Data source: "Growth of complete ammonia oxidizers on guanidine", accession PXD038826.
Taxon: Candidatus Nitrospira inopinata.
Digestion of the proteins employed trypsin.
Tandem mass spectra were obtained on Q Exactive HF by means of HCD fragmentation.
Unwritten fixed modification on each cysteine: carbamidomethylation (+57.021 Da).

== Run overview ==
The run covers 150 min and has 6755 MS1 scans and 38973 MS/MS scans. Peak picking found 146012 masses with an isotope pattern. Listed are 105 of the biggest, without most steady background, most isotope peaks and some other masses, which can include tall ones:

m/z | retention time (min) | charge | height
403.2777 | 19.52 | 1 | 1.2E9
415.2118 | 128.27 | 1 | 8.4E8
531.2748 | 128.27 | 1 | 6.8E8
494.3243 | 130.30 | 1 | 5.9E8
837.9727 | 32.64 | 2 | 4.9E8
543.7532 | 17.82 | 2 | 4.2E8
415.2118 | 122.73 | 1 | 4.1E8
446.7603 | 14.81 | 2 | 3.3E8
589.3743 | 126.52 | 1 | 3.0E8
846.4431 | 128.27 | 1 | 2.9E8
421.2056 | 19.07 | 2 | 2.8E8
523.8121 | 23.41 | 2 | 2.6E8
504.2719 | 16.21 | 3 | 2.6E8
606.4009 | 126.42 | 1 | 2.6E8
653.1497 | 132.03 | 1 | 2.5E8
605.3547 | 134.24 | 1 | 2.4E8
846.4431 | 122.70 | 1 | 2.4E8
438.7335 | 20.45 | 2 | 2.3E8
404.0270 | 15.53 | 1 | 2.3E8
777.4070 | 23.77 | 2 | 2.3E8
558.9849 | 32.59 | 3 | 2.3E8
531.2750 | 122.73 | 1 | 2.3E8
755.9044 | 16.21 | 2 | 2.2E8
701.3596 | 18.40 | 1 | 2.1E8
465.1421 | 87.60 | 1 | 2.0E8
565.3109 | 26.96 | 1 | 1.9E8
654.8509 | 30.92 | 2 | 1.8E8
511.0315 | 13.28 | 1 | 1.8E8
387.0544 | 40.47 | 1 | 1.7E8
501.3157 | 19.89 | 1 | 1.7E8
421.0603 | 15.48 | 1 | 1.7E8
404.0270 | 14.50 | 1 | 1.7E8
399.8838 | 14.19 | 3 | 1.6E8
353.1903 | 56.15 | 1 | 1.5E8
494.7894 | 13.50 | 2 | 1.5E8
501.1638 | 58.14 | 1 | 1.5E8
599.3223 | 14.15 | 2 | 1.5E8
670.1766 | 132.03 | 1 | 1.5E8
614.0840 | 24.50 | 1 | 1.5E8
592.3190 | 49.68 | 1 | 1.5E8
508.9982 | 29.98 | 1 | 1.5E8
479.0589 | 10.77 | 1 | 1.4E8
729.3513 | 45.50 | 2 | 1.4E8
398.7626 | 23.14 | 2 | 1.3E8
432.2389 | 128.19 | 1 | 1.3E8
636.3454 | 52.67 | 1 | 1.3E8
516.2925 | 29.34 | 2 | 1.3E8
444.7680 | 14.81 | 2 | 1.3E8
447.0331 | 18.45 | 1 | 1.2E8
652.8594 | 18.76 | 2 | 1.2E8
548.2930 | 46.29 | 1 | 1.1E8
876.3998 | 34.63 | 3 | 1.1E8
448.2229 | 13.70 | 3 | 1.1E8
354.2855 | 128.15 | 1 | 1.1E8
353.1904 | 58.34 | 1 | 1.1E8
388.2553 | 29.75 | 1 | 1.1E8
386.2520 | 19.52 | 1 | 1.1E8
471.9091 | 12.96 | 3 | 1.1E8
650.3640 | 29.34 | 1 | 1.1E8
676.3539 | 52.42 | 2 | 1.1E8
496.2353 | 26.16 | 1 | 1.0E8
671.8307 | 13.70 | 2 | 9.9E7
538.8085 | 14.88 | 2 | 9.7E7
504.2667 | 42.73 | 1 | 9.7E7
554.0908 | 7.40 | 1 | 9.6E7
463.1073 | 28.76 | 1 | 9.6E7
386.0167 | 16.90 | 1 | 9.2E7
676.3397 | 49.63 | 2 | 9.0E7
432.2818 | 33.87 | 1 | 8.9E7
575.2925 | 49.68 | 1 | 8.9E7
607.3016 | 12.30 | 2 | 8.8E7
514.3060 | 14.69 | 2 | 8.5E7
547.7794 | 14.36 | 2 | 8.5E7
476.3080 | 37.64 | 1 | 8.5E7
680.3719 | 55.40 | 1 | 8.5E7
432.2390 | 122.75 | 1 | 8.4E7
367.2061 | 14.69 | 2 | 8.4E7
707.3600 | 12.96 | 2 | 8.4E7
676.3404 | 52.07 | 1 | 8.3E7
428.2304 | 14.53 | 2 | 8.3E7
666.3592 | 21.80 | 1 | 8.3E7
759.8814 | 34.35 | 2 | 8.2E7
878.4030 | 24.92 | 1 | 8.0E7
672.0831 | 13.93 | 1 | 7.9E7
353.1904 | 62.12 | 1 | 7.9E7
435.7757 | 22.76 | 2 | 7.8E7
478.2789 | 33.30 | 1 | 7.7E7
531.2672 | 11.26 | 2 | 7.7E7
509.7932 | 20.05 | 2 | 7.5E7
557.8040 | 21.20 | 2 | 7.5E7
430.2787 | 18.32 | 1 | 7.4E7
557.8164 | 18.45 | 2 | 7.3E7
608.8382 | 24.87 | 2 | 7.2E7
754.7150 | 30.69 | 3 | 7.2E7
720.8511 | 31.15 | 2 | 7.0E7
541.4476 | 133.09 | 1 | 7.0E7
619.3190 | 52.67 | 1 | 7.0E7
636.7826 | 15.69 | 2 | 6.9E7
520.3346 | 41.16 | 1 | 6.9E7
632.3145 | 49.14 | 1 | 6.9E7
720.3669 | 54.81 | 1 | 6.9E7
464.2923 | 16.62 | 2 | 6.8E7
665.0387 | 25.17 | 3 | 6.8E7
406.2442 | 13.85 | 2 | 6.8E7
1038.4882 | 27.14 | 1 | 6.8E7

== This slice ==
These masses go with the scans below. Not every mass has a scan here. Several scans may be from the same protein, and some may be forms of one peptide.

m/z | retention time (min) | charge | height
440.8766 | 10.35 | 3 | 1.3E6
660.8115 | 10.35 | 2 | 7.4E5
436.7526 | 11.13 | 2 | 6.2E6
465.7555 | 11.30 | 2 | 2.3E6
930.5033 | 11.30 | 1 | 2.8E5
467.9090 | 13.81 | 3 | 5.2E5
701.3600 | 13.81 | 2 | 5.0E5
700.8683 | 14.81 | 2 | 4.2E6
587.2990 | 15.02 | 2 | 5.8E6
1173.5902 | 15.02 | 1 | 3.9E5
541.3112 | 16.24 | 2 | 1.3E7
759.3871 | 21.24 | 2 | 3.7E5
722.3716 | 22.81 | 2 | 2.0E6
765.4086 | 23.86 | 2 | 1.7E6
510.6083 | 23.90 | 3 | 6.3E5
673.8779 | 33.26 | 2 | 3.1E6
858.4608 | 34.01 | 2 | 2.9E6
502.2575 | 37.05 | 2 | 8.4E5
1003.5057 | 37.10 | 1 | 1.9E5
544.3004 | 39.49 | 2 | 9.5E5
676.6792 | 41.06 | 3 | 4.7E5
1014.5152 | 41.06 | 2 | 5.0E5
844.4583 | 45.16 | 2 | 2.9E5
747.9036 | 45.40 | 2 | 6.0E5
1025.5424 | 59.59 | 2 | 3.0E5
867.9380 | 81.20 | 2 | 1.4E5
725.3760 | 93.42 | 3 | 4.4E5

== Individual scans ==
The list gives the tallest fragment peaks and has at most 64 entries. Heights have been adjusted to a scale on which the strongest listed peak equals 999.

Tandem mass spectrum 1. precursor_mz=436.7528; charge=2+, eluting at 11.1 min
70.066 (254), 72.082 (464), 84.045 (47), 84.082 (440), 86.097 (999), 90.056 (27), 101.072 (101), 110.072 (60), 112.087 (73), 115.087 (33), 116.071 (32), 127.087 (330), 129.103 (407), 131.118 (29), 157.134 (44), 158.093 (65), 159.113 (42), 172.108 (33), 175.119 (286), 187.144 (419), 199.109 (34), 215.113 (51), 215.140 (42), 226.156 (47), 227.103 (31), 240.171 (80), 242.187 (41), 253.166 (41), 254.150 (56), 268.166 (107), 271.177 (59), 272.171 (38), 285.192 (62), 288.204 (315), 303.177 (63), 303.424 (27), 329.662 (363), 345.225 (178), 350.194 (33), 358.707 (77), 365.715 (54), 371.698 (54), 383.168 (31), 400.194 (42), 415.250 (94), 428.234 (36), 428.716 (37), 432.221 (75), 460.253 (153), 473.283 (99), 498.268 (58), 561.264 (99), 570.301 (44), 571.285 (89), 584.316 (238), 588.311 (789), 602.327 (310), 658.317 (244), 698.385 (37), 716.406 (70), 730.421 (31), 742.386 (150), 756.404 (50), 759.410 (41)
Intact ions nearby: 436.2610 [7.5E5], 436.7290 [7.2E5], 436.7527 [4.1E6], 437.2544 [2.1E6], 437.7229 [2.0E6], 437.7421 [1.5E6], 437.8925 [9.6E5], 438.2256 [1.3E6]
Call: no reliable match

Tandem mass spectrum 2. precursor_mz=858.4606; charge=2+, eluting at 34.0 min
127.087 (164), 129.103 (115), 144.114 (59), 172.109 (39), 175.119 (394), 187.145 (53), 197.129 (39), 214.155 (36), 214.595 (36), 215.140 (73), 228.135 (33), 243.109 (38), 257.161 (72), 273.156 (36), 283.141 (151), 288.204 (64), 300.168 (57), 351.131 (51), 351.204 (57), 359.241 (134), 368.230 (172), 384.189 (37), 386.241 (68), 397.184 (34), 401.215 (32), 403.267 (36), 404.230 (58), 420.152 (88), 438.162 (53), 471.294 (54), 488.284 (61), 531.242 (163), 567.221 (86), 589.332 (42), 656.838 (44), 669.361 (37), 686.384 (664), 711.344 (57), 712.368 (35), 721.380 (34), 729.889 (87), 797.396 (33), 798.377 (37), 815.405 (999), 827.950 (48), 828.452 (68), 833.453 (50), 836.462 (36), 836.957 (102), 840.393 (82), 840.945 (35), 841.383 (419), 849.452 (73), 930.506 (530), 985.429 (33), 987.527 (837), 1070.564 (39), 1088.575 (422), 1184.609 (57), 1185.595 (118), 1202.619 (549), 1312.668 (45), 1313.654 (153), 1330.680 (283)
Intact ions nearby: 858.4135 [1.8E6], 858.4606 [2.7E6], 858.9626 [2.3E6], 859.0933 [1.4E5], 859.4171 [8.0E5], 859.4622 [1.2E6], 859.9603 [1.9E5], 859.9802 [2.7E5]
Call: LTK[Carbamyl]QNTGPFPTEAIR
ID confidence: fairly high, 90%
Could also be: none found
Protein: Bifunctional chorismate mutase/prephenate dehydratase (pheA, A0A0S4KV36, Candidatus Nitrospira)
Peak labels: {"y1": 175.12, "y2": 288.20, "y3": 359.24, "y4": 488.28, "y5": 589.33, "y6": 686.38, "y7": 833.45, "y8": 930.51, "y9": 987.53, "y10": 1088.58, "y11": 1202.62, "y12": 1330.68, "b2": 215.14, "b3": 386.24, "y6-17": 669.36, "y10-18": 1070.56, "y11-18": 1184.61, "y11-17": 1185.60, "y12-18": 1312.67, "y12-17": 1313.65, "y12-18^2": 656.84, "b2-18": 197.13, "b3-18": 368.23, "b6-17": 712.37, "a2": 187.15, "precursor-18^2": 849.45, "int. QN": 243.11, "int. TK[Carbamyl]": 273.16, "int. K[Carbamyl]Q": 300.17, "int. TK[Carbamyl]Q": 401.22}

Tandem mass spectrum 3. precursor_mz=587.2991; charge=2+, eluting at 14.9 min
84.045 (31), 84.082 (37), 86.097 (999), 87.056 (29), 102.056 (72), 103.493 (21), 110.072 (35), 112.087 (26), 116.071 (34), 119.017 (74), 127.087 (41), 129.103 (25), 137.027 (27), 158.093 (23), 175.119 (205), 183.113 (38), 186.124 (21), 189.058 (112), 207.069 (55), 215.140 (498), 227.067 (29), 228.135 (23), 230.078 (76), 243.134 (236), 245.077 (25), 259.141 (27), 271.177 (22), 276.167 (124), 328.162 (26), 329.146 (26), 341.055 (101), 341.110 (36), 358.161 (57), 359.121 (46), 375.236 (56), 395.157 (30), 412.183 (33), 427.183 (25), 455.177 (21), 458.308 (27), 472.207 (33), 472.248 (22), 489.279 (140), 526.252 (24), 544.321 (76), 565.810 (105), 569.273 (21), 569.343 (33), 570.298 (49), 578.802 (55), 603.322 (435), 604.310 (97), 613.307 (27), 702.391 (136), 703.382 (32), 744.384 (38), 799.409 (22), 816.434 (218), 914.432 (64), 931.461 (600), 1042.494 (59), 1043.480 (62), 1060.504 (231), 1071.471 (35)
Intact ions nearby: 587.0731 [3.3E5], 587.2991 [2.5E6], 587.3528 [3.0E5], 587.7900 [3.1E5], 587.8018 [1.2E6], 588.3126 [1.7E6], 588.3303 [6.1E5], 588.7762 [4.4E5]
Call: IEDNVNNVTR
ID confidence: high, 99%
Could also be: none found
Protein: Bifunctional chorismate mutase/prephenate dehydratase (pheA, A0A0S4KV36, Candidatus Nitrospira)
Peak labels: {"y1": 175.12, "y2": 276.17, "y3": 375.24, "y4": 489.28, "y5": 603.32, "y6": 702.39, "y7": 816.43, "y8": 931.46, "y9": 1060.50, "b2": 243.13, "b3": 358.16, "b4": 472.21, "y1-17": 158.09, "y2-17": 259.14, "y4-17": 472.25, "y7-17": 799.41, "y8-17": 914.43, "y9-18": 1042.49, "y9-17": 1043.48, "b4-17": 455.18, "a2": 215.14, "int. ED-18": 227.07, "int. DN": 230.08, "int. ED": 245.08, "int. NVN": 328.16, "int. DNV": 329.15, "int. EDN-18": 341.11, "int. EDN": 359.12, "E-18 immonium": 84.05, "L/I immonium": 86.10, "N immonium": 87.06, "E immonium": 102.06, "R-17 immonium": 112.09}

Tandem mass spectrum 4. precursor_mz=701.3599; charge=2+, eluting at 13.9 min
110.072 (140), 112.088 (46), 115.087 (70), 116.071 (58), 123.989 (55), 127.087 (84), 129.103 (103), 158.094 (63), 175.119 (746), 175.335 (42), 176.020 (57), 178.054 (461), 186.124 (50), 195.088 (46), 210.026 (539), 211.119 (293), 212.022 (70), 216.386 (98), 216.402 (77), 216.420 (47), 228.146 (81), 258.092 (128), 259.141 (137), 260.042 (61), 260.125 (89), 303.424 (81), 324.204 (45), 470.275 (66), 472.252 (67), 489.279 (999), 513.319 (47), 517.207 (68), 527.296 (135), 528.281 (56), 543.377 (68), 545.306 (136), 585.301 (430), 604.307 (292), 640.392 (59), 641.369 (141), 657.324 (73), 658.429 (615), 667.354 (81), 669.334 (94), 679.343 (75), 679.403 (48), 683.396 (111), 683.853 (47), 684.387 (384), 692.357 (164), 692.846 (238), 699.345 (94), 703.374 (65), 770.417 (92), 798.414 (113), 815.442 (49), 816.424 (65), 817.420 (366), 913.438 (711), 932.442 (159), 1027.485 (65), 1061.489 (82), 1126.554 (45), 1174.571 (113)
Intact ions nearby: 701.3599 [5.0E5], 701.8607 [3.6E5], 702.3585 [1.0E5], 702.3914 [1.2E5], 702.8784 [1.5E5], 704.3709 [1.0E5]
Call: ARIEDNVN[Deamidated]NVTR
ID confidence: high, 99%
Could also be: none found
Protein: Bifunctional chorismate mutase/prephenate dehydratase (pheA, A0A0S4KV36, Candidatus Nitrospira)
Peak labels: {"y1": 175.12, "y4": 489.28, "y5": 604.31, "y6": 703.37, "y7": 817.42, "y8": 932.44, "y9": 1061.49, "y10": 1174.57, "b2": 228.15, "b4": 470.28, "b5": 585.30, "b6": 699.35, "b7": 798.41, "b8": 913.44, "b9": 1027.49, "b10": 1126.55, "y1-17": 158.09, "y2-17": 259.14, "y4-17": 472.25, "y11-17^2": 657.32, "b2-17": 211.12, "b3-17": 324.20, "a7": 770.42, "precursor-18^2": 692.36, "precursor-17^2": 692.85, "R-17 immonium": 112.09}

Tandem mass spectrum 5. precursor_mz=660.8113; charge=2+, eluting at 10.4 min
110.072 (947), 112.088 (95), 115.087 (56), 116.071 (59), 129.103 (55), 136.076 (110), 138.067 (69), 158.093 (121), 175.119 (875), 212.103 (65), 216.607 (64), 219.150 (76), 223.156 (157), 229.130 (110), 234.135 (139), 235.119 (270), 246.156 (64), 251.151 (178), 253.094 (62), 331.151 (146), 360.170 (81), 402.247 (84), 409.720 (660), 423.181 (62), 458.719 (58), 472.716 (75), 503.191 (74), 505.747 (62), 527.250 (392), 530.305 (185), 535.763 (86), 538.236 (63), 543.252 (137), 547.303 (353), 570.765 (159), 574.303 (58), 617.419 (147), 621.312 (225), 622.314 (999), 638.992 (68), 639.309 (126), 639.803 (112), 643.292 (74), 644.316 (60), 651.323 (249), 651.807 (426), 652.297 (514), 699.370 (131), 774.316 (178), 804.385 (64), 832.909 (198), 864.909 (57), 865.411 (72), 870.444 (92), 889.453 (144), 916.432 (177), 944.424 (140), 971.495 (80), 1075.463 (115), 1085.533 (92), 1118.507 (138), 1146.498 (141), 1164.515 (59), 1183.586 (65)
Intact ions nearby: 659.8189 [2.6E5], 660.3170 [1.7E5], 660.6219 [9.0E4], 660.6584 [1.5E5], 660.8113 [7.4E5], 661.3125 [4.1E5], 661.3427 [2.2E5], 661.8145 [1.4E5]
Call: YSHDRDAVMAR
ID confidence: high, 99%
Could also be: none found
Protein: Uncharacterized deoxyribonuclease YabD (yabD, A0A0S4KXX6, Candidatus Nitrospira)
Peak labels: {"y1": 175.12, "y2": 246.16, "y5": 547.30, "y7^2": 409.72, "y9^2": 535.76, "b4": 503.19, "b6": 774.32, "b7^2": 423.18, "b8": 944.42, "b8^2": 472.72, "b9": 1075.46, "b9^2": 538.24, "b10": 1146.50, "y1-17": 158.09, "y2-17": 229.13, "y6-18": 644.32, "y8-17": 916.43, "y8-17^2": 458.72, "y9-17^2": 527.25, "y10-17^2": 570.77, "a3": 360.17, "a10": 1118.51, "precursor-18^2": 651.81, "precursor-17^2": 652.30, "int. HD": 253.09, "H immonium": 110.07, "R-17 immonium": 112.09, "Y immonium": 136.08}

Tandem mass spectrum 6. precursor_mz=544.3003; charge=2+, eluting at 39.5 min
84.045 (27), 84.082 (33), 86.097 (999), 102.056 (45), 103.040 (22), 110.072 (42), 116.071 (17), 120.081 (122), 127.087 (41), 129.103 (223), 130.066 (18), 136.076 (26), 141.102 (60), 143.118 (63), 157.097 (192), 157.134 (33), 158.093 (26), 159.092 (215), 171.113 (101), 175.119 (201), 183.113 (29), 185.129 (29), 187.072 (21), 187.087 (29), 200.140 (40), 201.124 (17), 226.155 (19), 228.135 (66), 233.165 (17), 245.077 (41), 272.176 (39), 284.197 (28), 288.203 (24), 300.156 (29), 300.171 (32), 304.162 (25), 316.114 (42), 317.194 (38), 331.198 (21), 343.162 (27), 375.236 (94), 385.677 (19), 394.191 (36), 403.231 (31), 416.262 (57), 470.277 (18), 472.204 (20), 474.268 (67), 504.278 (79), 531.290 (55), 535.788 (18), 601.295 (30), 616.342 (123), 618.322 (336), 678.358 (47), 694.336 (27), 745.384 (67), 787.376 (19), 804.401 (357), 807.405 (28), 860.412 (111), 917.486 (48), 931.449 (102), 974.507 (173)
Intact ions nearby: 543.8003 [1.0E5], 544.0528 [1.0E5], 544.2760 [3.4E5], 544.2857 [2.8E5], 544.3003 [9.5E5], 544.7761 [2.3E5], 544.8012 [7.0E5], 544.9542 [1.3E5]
Call: LGLWNESIR
ID confidence: high, 99%
Could also be: none found
Protein: Ribonucleoside-diphosphate reductase (NITINOP_0347, A0A0S4KSN5, Candidatus Nitrospira)
Peak labels: {"y1": 175.12, "y2": 288.20, "y3": 375.24, "y4": 504.28, "y5": 618.32, "y6": 804.40, "y7": 917.49, "y8": 974.51, "b2": 171.11, "b3": 284.20, "b4": 470.28, "y1-17": 158.09, "y5-17": 601.30, "y6-17": 787.38, "y6-17^2": 394.19, "a2": 143.12, "precursor-17^2": 535.79, "int. SI-18": 183.11, "int. SI": 201.12, "int. LW-28": 272.18, "int. LW": 300.17, "E-18 immonium": 84.05, "L/I immonium": 86.10, "E immonium": 102.06, "W immonium": 159.09}

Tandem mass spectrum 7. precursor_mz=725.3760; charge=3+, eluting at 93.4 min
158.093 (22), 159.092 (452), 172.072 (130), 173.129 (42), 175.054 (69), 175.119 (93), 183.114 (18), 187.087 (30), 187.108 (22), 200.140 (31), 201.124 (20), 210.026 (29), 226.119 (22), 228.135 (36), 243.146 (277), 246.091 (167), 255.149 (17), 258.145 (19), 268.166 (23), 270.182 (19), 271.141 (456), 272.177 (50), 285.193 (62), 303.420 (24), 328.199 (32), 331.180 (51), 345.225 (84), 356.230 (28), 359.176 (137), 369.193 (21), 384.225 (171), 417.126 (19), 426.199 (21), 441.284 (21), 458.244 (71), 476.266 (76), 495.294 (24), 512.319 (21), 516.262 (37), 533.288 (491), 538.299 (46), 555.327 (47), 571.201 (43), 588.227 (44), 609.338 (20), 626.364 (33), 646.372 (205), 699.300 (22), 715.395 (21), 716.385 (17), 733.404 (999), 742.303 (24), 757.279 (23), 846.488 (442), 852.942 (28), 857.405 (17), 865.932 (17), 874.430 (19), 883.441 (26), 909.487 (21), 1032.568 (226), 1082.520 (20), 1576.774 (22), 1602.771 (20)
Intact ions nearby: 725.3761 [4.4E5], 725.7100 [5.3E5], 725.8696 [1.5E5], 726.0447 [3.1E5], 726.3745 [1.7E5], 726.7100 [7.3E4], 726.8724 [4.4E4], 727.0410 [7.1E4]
Call: unknown

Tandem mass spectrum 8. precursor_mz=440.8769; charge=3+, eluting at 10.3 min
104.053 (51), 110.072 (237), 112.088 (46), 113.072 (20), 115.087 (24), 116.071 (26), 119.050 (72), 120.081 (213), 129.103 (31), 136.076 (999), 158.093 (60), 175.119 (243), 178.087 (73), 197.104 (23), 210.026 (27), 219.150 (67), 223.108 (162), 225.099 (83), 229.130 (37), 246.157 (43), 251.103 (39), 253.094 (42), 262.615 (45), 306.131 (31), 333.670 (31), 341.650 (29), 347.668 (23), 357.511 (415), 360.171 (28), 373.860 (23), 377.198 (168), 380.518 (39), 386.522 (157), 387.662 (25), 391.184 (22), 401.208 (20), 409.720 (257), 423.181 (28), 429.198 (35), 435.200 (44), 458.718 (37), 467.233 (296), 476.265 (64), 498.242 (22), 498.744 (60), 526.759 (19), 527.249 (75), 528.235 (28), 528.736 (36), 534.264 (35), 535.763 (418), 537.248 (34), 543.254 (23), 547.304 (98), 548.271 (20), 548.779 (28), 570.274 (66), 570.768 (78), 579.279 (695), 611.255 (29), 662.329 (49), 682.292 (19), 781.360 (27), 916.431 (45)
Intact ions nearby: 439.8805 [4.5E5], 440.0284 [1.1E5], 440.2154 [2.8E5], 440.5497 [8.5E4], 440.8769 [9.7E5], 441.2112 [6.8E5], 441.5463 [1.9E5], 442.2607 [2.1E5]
The same neutral mass as scan 5, at another charge and at about the same time. Recurring here: scan 5's b7^2, y1, y2, y5, y7^2 and y9^2.
Call: YSHDRDAVMAR
ID confidence: high, 99%
Could also be: none found
Protein: Uncharacterized deoxyribonuclease YabD (yabD, A0A0S4KXX6, Candidatus Nitrospira)
Peak labels: {"y1": 175.12, "y2": 246.16, "y3": 377.20, "y4": 476.27, "y5": 547.30, "y6": 662.33, "y7^2": 409.72, "y8^2": 467.23, "y9^2": 535.76, "y9^3": 357.51, "y10^2": 579.28, "y10^3": 386.52, "b2": 251.10, "b6^2": 387.66, "b7^2": 423.18, "y1-17": 158.09, "y2-17": 229.13, "y7-17^2": 401.21, "y8-17": 916.43, "y8-17^2": 458.72, "y9-18^2": 526.76, "y9-17^2": 527.25, "y10-18^2": 570.27, "y10-17^2": 570.77, "a2": 223.11, "a3": 360.17, "precursor-17^3": 435.20, "int. SH-28": 197.10, "int. SH": 225.10, "int. HD": 253.09, "M immonium": 104.05, "H immonium": 110.07, "R-17 immonium": 112.09, "Y immonium": 136.08}

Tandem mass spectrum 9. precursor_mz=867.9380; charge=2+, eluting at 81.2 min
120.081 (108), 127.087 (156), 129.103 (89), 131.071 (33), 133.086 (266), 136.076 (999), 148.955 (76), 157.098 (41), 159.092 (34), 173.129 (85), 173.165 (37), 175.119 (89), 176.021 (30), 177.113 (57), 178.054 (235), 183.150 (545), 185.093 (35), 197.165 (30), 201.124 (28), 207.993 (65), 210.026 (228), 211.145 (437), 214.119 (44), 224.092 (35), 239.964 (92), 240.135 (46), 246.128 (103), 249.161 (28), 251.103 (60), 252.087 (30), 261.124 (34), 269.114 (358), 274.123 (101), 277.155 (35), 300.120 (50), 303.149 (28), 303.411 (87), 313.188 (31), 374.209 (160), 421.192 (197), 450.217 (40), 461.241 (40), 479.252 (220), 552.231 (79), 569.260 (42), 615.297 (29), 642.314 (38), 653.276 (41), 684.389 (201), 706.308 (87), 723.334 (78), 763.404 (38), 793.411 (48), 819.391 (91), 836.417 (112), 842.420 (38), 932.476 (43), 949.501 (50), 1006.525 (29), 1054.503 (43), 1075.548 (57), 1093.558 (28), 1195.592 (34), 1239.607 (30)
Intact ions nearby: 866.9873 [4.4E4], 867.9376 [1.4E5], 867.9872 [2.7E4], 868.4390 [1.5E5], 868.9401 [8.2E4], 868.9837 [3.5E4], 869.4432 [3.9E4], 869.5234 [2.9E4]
Call: CLFMK[Carbamyl]ILGSYPIYS
ID confidence: fairly high, 90%
Could also be: none found
Protein: Bifunctional chorismate mutase/prephenate dehydratase (pheA, A0A0S4KV36, Candidatus Nitrospira)
Peak labels: {"y2": 269.11, "y4": 479.25, "y5": 642.31, "b2": 274.12, "b3": 421.19, "b4": 552.23, "b5": 723.33, "b6": 836.42, "b7": 949.50, "b8": 1006.53, "b9": 1093.56, "y2-18": 251.10, "y4-18": 461.24, "b5-17": 706.31, "b6-17": 819.39, "b7-17": 932.48, "b9-18": 1075.55, "a2": 246.13, "int. PI-28": 183.15, "int. PI": 211.15, "int. IY-28": 249.16, "int. YP": 261.12, "int. IY": 277.16, "int. MK[Carbamyl]": 303.15, "int. YPI": 374.21, "int. FMK[Carbamyl]": 450.22, "F immonium": 120.08, "Y immonium": 136.08}

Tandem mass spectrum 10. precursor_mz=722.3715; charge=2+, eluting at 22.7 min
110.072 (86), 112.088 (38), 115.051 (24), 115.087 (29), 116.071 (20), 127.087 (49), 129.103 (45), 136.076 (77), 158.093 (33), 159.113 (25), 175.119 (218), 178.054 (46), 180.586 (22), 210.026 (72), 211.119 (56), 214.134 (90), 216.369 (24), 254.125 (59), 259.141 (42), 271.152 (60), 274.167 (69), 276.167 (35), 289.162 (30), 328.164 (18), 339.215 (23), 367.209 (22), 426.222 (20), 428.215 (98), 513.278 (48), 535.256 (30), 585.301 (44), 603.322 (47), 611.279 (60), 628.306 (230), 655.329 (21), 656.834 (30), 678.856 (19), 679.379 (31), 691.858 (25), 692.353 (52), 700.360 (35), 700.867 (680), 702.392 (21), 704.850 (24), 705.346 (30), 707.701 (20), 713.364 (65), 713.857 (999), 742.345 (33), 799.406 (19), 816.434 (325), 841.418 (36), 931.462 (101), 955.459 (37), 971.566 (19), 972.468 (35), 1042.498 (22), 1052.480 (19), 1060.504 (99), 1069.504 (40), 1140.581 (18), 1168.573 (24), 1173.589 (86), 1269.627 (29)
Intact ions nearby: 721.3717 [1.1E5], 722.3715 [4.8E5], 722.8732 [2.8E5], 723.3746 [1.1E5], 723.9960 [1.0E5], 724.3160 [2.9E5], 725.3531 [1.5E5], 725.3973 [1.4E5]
Compared with scan 4, this peptide measures about 42.02 Da heavier. Shared peaks include scan 4's y1. Moved by the same mass: scan 4's b8 to 955.46, b9 to 1069.50, b10 to 1168.57.
Call: [Carbamyl]-ARIEDNVNNVTR
ID confidence: fairly high, 85%
Could also be: none found
Protein: Bifunctional chorismate mutase/prephenate dehydratase (pheA, A0A0S4KV36, Candidatus Nitrospira)
Peak labels: {"y1": 175.12, "y2": 276.17, "y5": 603.32, "y6": 702.39, "y7": 816.43, "y8": 931.46, "y9": 1060.50, "y10": 1173.59, "b1": 115.05, "b2": 271.15, "b4": 513.28, "b5": 628.31, "b6": 742.35, "b7": 841.42, "b8": 955.46, "b9": 1069.50, "b9^2": 535.26, "b10": 1168.57, "b11": 1269.63, "y1-17": 158.09, "y2-17": 259.14, "y7-17": 799.41, "y9-18": 1042.50, "y11-17^2": 656.83, "b2-17": 254.13, "b3-17": 367.21, "b5-17": 611.28, "b9-17": 1052.48, "a10": 1140.58, "precursor-18^2": 713.36, "precursor-17^2": 713.86, "int. NVN": 328.16, "R-17 immonium": 112.09}

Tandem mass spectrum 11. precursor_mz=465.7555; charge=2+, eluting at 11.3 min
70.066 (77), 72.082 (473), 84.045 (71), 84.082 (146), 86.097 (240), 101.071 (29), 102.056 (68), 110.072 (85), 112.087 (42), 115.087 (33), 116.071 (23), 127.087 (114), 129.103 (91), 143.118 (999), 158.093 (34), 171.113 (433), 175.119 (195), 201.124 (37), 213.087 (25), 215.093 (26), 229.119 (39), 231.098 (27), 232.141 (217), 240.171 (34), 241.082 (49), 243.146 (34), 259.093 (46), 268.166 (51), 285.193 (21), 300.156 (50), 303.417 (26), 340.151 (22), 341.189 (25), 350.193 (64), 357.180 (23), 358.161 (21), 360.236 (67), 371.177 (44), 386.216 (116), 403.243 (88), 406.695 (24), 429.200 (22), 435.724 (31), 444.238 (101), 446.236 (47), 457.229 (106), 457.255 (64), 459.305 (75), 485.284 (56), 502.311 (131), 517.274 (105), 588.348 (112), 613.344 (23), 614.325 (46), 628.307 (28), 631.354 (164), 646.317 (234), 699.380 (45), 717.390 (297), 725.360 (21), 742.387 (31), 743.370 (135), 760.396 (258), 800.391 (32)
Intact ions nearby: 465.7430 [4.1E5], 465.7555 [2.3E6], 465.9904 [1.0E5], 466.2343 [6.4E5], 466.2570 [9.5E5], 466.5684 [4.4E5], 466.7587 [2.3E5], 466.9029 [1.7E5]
Call: AVEEVK[Carbamyl]GR
ID confidence: fairly high, 90%
Could also be: none found
Protein: Bifunctional chorismate mutase/prephenate dehydratase (pheA, A0A0S4KV36, Candidatus Nitrospira)
Peak labels: {"y1": 175.12, "y2": 232.14, "y3": 403.24, "y4": 502.31, "y5": 631.35, "y6": 760.40, "b2": 171.11, "b3": 300.16, "b4": 429.20, "y1-17": 158.09, "y3-17": 386.22, "y4-17": 485.28, "y4-17^2": 243.15, "y5-18": 613.34, "y5-17": 614.33, "y6-18": 742.39, "y6-17": 743.37, "a2": 143.12, "int. VE-28": 201.12, "int. VE": 229.12, "int. EE-28": 231.10, "int. EE-18": 241.08, "int. EE": 259.09, "int. VEE-18": 340.15, "int. VEE": 358.16, "int. VEEV": 457.23, "V immonium": 72.08, "E-18 immonium": 84.05, "E immonium": 102.06, "R-17 immonium": 112.09}

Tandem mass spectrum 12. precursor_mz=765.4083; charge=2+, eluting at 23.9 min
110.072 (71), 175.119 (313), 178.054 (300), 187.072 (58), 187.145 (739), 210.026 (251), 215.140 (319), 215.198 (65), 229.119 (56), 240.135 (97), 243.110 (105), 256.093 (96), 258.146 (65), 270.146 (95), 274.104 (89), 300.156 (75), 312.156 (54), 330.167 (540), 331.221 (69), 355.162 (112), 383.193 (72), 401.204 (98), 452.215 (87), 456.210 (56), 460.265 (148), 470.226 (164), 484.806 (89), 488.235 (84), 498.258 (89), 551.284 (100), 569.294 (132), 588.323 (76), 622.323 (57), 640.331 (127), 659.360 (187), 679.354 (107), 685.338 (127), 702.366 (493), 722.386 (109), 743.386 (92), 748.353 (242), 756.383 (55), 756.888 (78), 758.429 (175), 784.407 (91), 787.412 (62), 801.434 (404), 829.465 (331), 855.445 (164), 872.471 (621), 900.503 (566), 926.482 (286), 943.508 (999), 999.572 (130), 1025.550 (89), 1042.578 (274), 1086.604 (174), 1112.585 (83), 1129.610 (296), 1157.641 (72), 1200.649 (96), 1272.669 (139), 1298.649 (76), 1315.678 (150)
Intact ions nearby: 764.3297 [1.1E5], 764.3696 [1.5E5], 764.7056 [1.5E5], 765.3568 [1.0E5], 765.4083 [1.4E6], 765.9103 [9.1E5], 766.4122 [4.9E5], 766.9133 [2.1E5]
Call: TLDASVAAVNQGGK[Carbamyl]R
ID confidence: fairly high, 85%
Could also be: none found
Protein: Ribonucleoside-diphosphate reductase (NITINOP_0347, A0A0S4KSN5, Candidatus Nitrospira)
Peak labels: {"y1": 175.12, "y4": 460.27, "y5": 588.32, "y6": 702.37, "y7": 801.43, "y8": 872.47, "y9": 943.51, "y10": 1042.58, "y11": 1129.61, "y12": 1200.65, "y13": 1315.68, "b2": 215.14, "b3": 330.17, "b4": 401.20, "b5": 488.24, "y6-17": 685.34, "y7-17": 784.41, "y8-17": 855.45, "y9-17": 926.48, "y10-17": 1025.55, "y11-17": 1112.59, "y13-17": 1298.65, "b3-18": 312.16, "b4-18": 383.19, "b5-18": 470.23, "b6-18": 569.29, "b7-18": 640.33, "a2": 187.15, "precursor-17^2": 756.89, "int. DA": 187.07, "int. LD": 229.12, "int. ASV-18": 240.14, "int. NQ": 243.11, "int. DAS-18": 256.09, "int. ASV": 258.15, "int. DAS": 274.10, "int. LDA": 300.16}

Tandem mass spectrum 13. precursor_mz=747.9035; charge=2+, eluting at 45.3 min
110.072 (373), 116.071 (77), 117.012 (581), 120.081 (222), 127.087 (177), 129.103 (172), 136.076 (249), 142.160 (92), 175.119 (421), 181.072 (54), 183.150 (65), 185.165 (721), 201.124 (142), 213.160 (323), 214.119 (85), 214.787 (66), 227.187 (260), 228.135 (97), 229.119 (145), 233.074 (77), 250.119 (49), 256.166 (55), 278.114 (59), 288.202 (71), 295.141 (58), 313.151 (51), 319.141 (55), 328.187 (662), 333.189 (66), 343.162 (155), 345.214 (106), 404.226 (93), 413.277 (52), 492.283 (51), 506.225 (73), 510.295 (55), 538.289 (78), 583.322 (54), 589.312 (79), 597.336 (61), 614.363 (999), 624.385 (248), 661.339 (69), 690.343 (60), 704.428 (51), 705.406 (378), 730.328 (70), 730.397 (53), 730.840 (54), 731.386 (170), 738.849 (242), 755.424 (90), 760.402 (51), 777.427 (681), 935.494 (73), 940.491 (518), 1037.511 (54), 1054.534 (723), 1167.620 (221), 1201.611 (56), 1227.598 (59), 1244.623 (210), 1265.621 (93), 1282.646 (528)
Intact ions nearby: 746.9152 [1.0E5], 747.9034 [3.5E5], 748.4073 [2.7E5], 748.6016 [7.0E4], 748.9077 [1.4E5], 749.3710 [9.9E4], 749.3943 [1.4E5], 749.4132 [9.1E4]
Call: VIDLNYYPIASAR
ID confidence: high, 99%
Could also be: none found
Protein: Ribonucleoside-diphosphate reductase (NITINOP_0347, A0A0S4KSN5, Candidatus Nitrospira)
Peak labels: {"y1": 175.12, "y3": 333.19, "y4": 404.23, "y6": 614.36, "y7": 777.43, "y8": 940.49, "y9": 1054.53, "y10": 1167.62, "y11": 1282.65, "b2": 213.16, "b3": 328.19, "y6-17": 597.34, "y7-17": 760.40, "y9-17": 1037.51, "y11-17": 1265.62, "b5-17": 538.29, "a2": 185.17, "int. ID-28": 201.12, "int. LN": 228.14, "int. ID": 229.12, "int. NY-28": 250.12, "int. NY": 278.11, "int. DLN": 343.16, "int. DLNY": 506.23, "Y immonium": 136.08}

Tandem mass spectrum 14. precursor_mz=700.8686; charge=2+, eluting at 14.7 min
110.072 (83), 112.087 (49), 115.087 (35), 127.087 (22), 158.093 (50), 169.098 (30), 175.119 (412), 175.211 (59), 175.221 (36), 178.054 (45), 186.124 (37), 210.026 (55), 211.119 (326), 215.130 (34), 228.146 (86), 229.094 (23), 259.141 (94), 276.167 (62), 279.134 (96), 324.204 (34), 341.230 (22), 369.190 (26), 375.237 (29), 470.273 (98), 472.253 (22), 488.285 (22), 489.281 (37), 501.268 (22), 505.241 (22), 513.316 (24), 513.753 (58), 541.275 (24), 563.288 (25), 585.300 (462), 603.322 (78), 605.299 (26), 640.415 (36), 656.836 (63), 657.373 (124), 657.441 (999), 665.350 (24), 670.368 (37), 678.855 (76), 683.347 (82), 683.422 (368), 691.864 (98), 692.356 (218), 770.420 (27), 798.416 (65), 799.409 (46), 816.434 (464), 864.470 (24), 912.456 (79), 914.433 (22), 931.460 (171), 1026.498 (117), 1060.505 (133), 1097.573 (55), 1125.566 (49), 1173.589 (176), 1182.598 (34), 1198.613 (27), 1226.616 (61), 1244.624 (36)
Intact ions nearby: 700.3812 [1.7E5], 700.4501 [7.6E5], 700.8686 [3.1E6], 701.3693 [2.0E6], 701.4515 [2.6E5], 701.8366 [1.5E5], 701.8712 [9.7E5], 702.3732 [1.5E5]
Against scan 4, this peptide measures about 0.98 Da lighter. Recurring here: that scan's b2, b4, b5, b7, y1 and y4. Shifted by that mass: that scan's b8 to 912.46, b9 to 1026.50, b10 to 1125.57, y5 to 603.32, y7 to 816.43.
Call: ARIEDNVNNVTR
ID confidence: high, 99%
Could also be: none found
Protein: Bifunctional chorismate mutase/prephenate dehydratase (pheA, A0A0S4KV36, Candidatus Nitrospira)
Peak labels: {"y1": 175.12, "y2": 276.17, "y3": 375.24, "y4": 489.28, "y5": 603.32, "y7": 816.43, "y8": 931.46, "y9": 1060.51, "y10": 1173.59, "y11^2": 665.35, "b2": 228.15, "b3": 341.23, "b4": 470.27, "b5": 585.30, "b7": 798.42, "b8": 912.46, "b9": 1026.50, "b9^2": 513.75, "b10": 1125.57, "b10^2": 563.29, "b11": 1226.62, "y1-17": 158.09, "y2-17": 259.14, "y4-17": 472.25, "y7-17": 799.41, "y8-17": 914.43, "y11-17^2": 656.84, "b2-17": 211.12, "b3-17": 324.20, "b9-17^2": 505.24, "b11-17^2": 605.30, "a7": 770.42, "a10": 1097.57, "a11": 1198.61, "precursor-18^2": 691.86, "precursor-17^2": 692.36, "int. NN": 229.09, "R-17 immonium": 112.09}

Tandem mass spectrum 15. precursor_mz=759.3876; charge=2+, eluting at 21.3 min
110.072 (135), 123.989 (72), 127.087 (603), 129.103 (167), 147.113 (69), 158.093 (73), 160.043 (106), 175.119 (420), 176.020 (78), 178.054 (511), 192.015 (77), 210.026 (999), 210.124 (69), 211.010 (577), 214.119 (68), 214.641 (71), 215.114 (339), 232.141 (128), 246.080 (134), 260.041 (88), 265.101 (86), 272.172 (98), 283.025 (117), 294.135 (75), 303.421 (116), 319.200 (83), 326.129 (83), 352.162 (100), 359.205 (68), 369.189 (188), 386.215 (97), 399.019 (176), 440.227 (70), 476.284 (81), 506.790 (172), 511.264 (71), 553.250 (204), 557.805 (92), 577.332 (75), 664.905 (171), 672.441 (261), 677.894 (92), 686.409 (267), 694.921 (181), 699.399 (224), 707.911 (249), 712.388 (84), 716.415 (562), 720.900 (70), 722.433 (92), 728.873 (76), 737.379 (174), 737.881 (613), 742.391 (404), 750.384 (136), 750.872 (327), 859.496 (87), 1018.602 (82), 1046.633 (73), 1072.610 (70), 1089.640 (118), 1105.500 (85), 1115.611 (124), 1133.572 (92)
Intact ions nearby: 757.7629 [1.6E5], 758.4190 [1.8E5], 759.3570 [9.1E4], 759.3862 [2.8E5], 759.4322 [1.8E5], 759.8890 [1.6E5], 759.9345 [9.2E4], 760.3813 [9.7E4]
Call: [Carbamyl]-ANRTCNQTALLGR
ID confidence: very low, 30%
Could also be: none found
Protein: Ribonucleoside-diphosphate reductase (NITINOP_0347, A0A0S4KSN5, Candidatus Nitrospira), if the peptide is right
Peak labels: {"y1": 175.12, "y2": 232.14, "y10": 1133.57, "y1-17": 158.09, "y2-17": 215.11, "precursor-18^2": 750.38, "precursor-17^2": 750.87}

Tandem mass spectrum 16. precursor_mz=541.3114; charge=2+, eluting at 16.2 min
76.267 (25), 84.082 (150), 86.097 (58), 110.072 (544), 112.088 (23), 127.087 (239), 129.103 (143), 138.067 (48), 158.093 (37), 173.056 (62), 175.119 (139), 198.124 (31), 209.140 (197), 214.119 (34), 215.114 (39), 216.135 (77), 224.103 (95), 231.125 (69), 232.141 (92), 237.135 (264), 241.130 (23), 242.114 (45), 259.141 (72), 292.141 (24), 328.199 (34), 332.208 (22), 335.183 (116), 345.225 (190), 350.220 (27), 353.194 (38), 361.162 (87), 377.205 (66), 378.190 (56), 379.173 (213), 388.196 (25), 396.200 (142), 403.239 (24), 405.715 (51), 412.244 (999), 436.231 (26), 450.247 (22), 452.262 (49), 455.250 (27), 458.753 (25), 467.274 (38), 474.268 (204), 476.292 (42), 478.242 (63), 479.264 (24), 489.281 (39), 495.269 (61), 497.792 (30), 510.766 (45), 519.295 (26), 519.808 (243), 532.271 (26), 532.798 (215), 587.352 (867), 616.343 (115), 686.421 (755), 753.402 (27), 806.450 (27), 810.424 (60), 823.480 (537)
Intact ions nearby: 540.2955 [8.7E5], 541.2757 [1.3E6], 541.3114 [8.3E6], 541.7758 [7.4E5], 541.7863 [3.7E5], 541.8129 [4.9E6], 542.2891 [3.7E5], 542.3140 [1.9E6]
Call: SK[Carbamyl]HVIEIGR
ID confidence: medium, 65%
Could also be: [Carbamyl]-SKHVIEIGR [very low, 20%]
Too few site-determining ions to place the modification firmly.
Protein: Bifunctional chorismate mutase/prephenate dehydratase (pheA, A0A0S4KV36, Candidatus Nitrospira)
Peak labels, assuming the first: {"y1": 175.12, "y2": 232.14, "y3": 345.23, "y4": 474.27, "y5": 587.35, "y6": 686.42, "y7": 823.48, "y7^2": 412.24, "y8^2": 497.79, "b2": 259.14, "b3": 396.20, "b4": 495.27, "y1-17": 158.09, "y2-17": 215.11, "y3-17": 328.20, "y7-17": 806.45, "y7-18^2": 403.24, "y8-17^2": 489.28, "b2-18": 241.13, "b2-17": 242.11, "b3-18": 378.19, "b3-17": 379.17, "b4-17": 478.24, "a4": 467.27, "precursor-17^2": 532.80, "int. HV-28": 209.14, "int. HV": 237.14, "int. HVI": 350.22, "int. HVIE": 479.26, "L/I immonium": 86.10, "H immonium": 110.07, "R-17 immonium": 112.09}

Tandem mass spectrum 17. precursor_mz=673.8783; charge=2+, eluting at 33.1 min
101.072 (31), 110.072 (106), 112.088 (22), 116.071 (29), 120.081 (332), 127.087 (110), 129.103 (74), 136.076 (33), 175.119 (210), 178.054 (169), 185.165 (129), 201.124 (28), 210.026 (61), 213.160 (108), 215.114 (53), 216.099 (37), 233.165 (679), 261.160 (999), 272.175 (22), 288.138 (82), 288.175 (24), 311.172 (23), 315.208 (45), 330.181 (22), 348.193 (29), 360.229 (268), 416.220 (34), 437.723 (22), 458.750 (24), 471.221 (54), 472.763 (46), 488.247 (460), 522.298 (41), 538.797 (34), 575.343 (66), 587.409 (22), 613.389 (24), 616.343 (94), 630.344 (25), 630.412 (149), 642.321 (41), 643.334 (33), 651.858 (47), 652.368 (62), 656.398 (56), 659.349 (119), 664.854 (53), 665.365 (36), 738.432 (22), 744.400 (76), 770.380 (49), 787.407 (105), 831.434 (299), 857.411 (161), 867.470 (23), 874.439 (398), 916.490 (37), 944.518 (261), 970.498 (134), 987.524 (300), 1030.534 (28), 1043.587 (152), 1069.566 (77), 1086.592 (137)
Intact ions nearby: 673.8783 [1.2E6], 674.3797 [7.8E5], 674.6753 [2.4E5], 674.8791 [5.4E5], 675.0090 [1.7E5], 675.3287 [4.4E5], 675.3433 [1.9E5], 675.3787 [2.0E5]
Call: FLVLSQK[Carbamyl]PSER
ID confidence: fairly high, 90%
Could also be: none found
Protein: Bifunctional chorismate mutase/prephenate dehydratase (pheA, A0A0S4KV36, Candidatus Nitrospira)
Peak labels: {"y1": 175.12, "y4": 488.25, "y5": 659.35, "y5^2": 330.18, "y6": 787.41, "y7": 874.44, "y7^2": 437.72, "y8": 987.52, "y9": 1086.59, "b2": 261.16, "b3": 360.23, "b9": 1043.59, "b9^2": 522.30, "y4-17": 471.22, "y5-17": 642.32, "y6-17": 770.38, "y7-17": 857.41, "y8-17": 970.50, "y9-17": 1069.57, "a2": 233.17, "precursor-17^2": 665.37, "int. LV-28": 185.17, "int. LS": 201.12, "int. LV": 213.16, "int. SQ": 216.10, "Q immonium": 101.07, "R-17 immonium": 112.09, "F immonium": 120.08}

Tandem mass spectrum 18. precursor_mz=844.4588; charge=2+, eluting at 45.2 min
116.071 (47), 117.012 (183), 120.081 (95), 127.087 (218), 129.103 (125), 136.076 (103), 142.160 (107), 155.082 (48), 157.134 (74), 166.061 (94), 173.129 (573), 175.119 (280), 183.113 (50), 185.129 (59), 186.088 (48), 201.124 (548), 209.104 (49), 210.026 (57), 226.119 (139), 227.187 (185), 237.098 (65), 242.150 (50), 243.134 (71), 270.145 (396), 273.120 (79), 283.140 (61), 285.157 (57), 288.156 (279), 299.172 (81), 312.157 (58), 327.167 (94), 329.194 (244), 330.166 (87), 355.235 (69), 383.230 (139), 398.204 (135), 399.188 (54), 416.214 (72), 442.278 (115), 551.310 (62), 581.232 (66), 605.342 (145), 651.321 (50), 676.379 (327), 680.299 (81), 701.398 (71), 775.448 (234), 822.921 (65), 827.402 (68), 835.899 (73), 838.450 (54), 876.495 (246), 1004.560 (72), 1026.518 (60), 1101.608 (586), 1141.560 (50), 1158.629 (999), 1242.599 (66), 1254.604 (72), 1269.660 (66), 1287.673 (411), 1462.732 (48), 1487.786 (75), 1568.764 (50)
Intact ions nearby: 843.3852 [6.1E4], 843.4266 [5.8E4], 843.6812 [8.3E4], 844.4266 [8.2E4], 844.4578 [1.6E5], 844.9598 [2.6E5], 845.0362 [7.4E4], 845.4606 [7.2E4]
Call: SLSLEGPQTVAYLGPR
ID confidence: high, 99%
Could also be: none found
Protein: Bifunctional chorismate mutase/prephenate dehydratase (pheA, A0A0S4KV36, Candidatus Nitrospira)
Peak labels: {"y1": 175.12, "y3": 329.19, "y4": 442.28, "y5": 605.34, "y6": 676.38, "y7": 775.45, "y8": 876.50, "y9": 1004.56, "y10": 1101.61, "y10^2": 551.31, "y11": 1158.63, "y12": 1287.67, "y14": 1487.79, "b2": 201.12, "b3": 288.16, "y12-18": 1269.66, "b2-18": 183.11, "b3-18": 270.15, "b4-18": 383.23, "a2": 173.13, "int. GP-28": 127.09, "int. GP": 155.08, "int. PQ": 226.12, "int. LE": 243.13, "int. GPQ": 283.14, "int. SLE-18": 312.16, "int. PQT": 327.17, "int. SLE": 330.17, "Y immonium": 136.08}

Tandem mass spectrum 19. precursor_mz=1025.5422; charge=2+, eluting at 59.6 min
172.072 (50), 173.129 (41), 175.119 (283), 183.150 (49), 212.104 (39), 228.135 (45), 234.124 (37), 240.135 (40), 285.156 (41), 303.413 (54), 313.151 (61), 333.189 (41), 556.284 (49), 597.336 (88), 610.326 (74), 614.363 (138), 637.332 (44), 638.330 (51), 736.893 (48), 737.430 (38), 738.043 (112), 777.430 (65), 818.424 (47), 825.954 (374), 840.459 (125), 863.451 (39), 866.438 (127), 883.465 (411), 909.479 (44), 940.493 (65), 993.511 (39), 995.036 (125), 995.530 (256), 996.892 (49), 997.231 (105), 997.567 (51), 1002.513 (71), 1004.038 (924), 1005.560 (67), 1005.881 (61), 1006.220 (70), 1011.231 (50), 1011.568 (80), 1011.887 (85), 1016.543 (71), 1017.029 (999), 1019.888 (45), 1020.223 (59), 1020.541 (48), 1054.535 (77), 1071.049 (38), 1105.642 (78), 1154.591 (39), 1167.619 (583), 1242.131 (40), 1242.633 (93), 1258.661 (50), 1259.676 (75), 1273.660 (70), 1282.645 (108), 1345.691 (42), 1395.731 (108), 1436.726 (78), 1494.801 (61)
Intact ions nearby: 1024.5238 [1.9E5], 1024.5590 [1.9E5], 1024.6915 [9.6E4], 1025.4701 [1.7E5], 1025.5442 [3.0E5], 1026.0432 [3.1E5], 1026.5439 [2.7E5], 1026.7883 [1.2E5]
Relative to scan 13, this peptide measures about 555.28 Da heavier. The peaks in common include that scan's y1, y3, y6, y7, y8, y9, y10 and y11. Shifted by that mass: scan 13's b3 to 883.47 (b7 here).
Call: [Carbamyl]-QLDRVIDLNYYPIASAR
ID confidence: fairly high, 85%
Could also be: none found
Protein: Ribonucleoside-diphosphate reductase (NITINOP_0347, A0A0S4KSN5, Candidatus Nitrospira)
Peak labels: {"y1": 175.12, "y3": 333.19, "y6": 614.36, "y7": 777.43, "y8": 940.49, "y9": 1054.54, "y10": 1167.62, "y11": 1282.65, "y12": 1395.73, "y13": 1494.80, "y14^2": 825.95, "b1": 172.07, "b2": 285.16, "b4": 556.28, "b7": 883.47, "b10": 1273.66, "b10^2": 637.33, "b11": 1436.73, "y6-17": 597.34, "b5-17": 638.33, "b7-17": 866.44, "precursor-18^2": 1016.54, "precursor-17^2": 1017.03, "int. LN": 228.14}

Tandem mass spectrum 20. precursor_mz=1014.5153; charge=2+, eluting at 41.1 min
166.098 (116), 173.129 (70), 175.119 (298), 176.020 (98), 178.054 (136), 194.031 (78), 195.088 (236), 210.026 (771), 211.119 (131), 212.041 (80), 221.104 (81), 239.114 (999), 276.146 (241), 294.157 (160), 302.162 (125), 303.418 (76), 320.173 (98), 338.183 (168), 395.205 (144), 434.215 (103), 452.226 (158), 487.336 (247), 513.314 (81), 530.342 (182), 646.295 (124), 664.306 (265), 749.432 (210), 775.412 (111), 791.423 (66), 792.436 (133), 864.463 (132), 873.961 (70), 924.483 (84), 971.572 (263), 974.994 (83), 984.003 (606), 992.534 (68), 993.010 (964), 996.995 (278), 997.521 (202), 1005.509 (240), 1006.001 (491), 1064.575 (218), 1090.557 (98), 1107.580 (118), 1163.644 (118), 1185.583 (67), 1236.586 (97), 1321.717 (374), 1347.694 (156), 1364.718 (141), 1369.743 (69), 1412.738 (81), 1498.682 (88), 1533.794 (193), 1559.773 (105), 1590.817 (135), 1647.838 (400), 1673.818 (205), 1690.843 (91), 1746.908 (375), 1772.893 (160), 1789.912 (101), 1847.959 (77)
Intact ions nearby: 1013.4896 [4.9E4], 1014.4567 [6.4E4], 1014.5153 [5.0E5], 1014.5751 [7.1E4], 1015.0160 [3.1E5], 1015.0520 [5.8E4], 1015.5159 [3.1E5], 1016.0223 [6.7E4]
Call: HTVGGPDGTVTVDFDK[Carbamyl]LAR
ID confidence: fairly high, 85%
Could also be: none found
Protein: Ribonucleoside-diphosphate reductase (NITINOP_0347, A0A0S4KSN5, Candidatus Nitrospira)
Peak labels: {"y1": 175.12, "y4": 530.34, "y6": 792.44, "y9": 1107.58, "y12": 1364.72, "y16": 1690.84, "y17": 1789.91, "b2": 239.11, "b3": 338.18, "b4": 395.21, "b5": 452.23, "b7": 664.31, "b13": 1236.59, "b15": 1498.68, "y4-17": 513.31, "y6-17": 775.41, "y9-17": 1090.56, "y12-17": 1347.69, "y14-17": 1559.77, "y16-17": 1673.82, "y17-17": 1772.89, "b2-18": 221.10, "b3-18": 320.17, "b5-18": 434.22, "b7-18": 646.30, "a2": 211.12, "precursor-18^2": 1005.51, "precursor-17^2": 1006.00}

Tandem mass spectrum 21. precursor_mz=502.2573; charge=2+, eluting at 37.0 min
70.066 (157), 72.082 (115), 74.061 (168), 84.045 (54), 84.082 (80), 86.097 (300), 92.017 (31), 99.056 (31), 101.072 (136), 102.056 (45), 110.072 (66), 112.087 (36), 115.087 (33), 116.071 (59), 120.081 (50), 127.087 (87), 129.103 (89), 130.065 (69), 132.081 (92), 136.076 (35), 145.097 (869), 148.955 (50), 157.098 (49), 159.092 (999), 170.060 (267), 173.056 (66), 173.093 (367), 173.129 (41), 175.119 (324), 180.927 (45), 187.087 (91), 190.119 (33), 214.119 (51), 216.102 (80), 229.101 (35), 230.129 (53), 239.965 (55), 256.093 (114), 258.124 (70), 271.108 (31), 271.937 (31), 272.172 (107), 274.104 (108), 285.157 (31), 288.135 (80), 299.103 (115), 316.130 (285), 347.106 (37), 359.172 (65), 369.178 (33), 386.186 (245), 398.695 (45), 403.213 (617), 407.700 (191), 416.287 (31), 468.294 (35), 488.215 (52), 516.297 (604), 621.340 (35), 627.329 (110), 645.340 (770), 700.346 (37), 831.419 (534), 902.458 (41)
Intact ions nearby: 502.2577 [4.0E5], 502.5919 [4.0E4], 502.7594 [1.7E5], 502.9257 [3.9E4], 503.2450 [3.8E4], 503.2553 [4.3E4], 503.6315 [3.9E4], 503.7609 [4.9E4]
Call: TAWEIPMR
ID confidence: high, 99%
Could also be: none found
Protein: Ribonucleoside-diphosphate reductase (NITINOP_0347, A0A0S4KSN5, Candidatus Nitrospira)
Peak labels: {"y1": 175.12, "y3": 403.21, "y4": 516.30, "y5": 645.34, "y6": 831.42, "y7": 902.46, "b2": 173.09, "b3": 359.17, "b4": 488.22, "y3-17": 386.19, "y5-18": 627.33, "y6-17^2": 407.70, "a1": 74.06, "a2": 145.10, "int. PM": 229.10, "int. AW-28": 230.13, "int. AW": 258.12, "int. WE-28": 288.14, "int. WE": 316.13, "P immonium": 70.07, "E-18 immonium": 84.05, "L/I immonium": 86.10, "E immonium": 102.06, "R-17 immonium": 112.09, "W immonium": 159.09}

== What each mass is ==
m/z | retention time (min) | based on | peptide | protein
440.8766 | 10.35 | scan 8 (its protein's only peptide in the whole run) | YSHDRDAVMAR | yabD (rests on one peptide)
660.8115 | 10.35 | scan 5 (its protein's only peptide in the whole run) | YSHDRDAVMAR | yabD (rests on one peptide)
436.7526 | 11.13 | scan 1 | unknown | -
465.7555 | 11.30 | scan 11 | AVEEVK[Carbamyl]GR | pheA
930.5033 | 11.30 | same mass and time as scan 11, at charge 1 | AVEEVK[Carbamyl]GR | pheA
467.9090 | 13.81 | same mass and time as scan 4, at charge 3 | ARIEDNVN[Deamidated]NVTR | pheA
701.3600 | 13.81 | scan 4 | ARIEDNVN[Deamidated]NVTR | pheA
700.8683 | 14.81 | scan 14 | ARIEDNVNNVTR | pheA
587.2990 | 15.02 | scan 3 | IEDNVNNVTR | pheA
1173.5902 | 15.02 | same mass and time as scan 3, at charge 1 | IEDNVNNVTR | pheA
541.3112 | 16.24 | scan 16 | SK[Carbamyl]HVIEIGR (site uncertain) | pheA
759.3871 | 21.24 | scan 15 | [Carbamyl]-ANRTCNQTALLGR (only a guess) | Ribonucleoside-diphosphate reductase (A0A0S4KSN5), if the peptide is right
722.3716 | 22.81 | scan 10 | [Carbamyl]-ARIEDNVNNVTR | pheA
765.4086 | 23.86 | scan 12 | TLDASVAAVNQGGK[Carbamyl]R | Ribonucleoside-diphosphate reductase (A0A0S4KSN5)
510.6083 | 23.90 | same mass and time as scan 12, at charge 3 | TLDASVAAVNQGGK[Carbamyl]R | Ribonucleoside-diphosphate reductase (A0A0S4KSN5)
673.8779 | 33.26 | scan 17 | FLVLSQK[Carbamyl]PSER | pheA
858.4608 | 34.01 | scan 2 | LTK[Carbamyl]QNTGPFPTEAIR | pheA
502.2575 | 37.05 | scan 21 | TAWEIPMR | Ribonucleoside-diphosphate reductase (A0A0S4KSN5)
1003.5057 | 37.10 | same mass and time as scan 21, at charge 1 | TAWEIPMR | Ribonucleoside-diphosphate reductase (A0A0S4KSN5)
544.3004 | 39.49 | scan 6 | LGLWNESIR | Ribonucleoside-diphosphate reductase (A0A0S4KSN5)
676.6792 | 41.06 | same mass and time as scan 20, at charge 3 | HTVGGPDGTVTVDFDK[Carbamyl]LAR | Ribonucleoside-diphosphate reductase (A0A0S4KSN5)
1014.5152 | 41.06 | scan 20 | HTVGGPDGTVTVDFDK[Carbamyl]LAR | Ribonucleoside-diphosphate reductase (A0A0S4KSN5)
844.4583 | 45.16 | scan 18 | SLSLEGPQTVAYLGPR | pheA
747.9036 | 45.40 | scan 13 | VIDLNYYPIASAR | Ribonucleoside-diphosphate reductase (A0A0S4KSN5)
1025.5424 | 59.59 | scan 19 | [Carbamyl]-QLDRVIDLNYYPIASAR | Ribonucleoside-diphosphate reductase (A0A0S4KSN5)
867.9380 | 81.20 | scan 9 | CLFMK[Carbamyl]ILGSYPIYS | pheA
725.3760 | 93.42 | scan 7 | unknown | -

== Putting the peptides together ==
- Scans 2, 3, 4, 9, 10, 11, 14, 16, 17 and 18: 8 peptides of Bifunctional chorismate mutase/prephenate dehydratase (pheA, A0A0S4KV36, Candidatus Nitrospira). These scans cover residues 62-70, 94-108, 118-133, 284-306 and 372-393 of its 393 residues.
- Scans 6, 12, 13, 19, 20 and 21: 6 peptides of Ribonucleoside-diphosphate reductase (NITINOP_0347, A0A0S4KSN5, Candidatus Nitrospira). These scans cover residues 305-319, 482-500, 508-524, 680-688 and 714-721 of its 825 residues. Scan 15 may belong here too.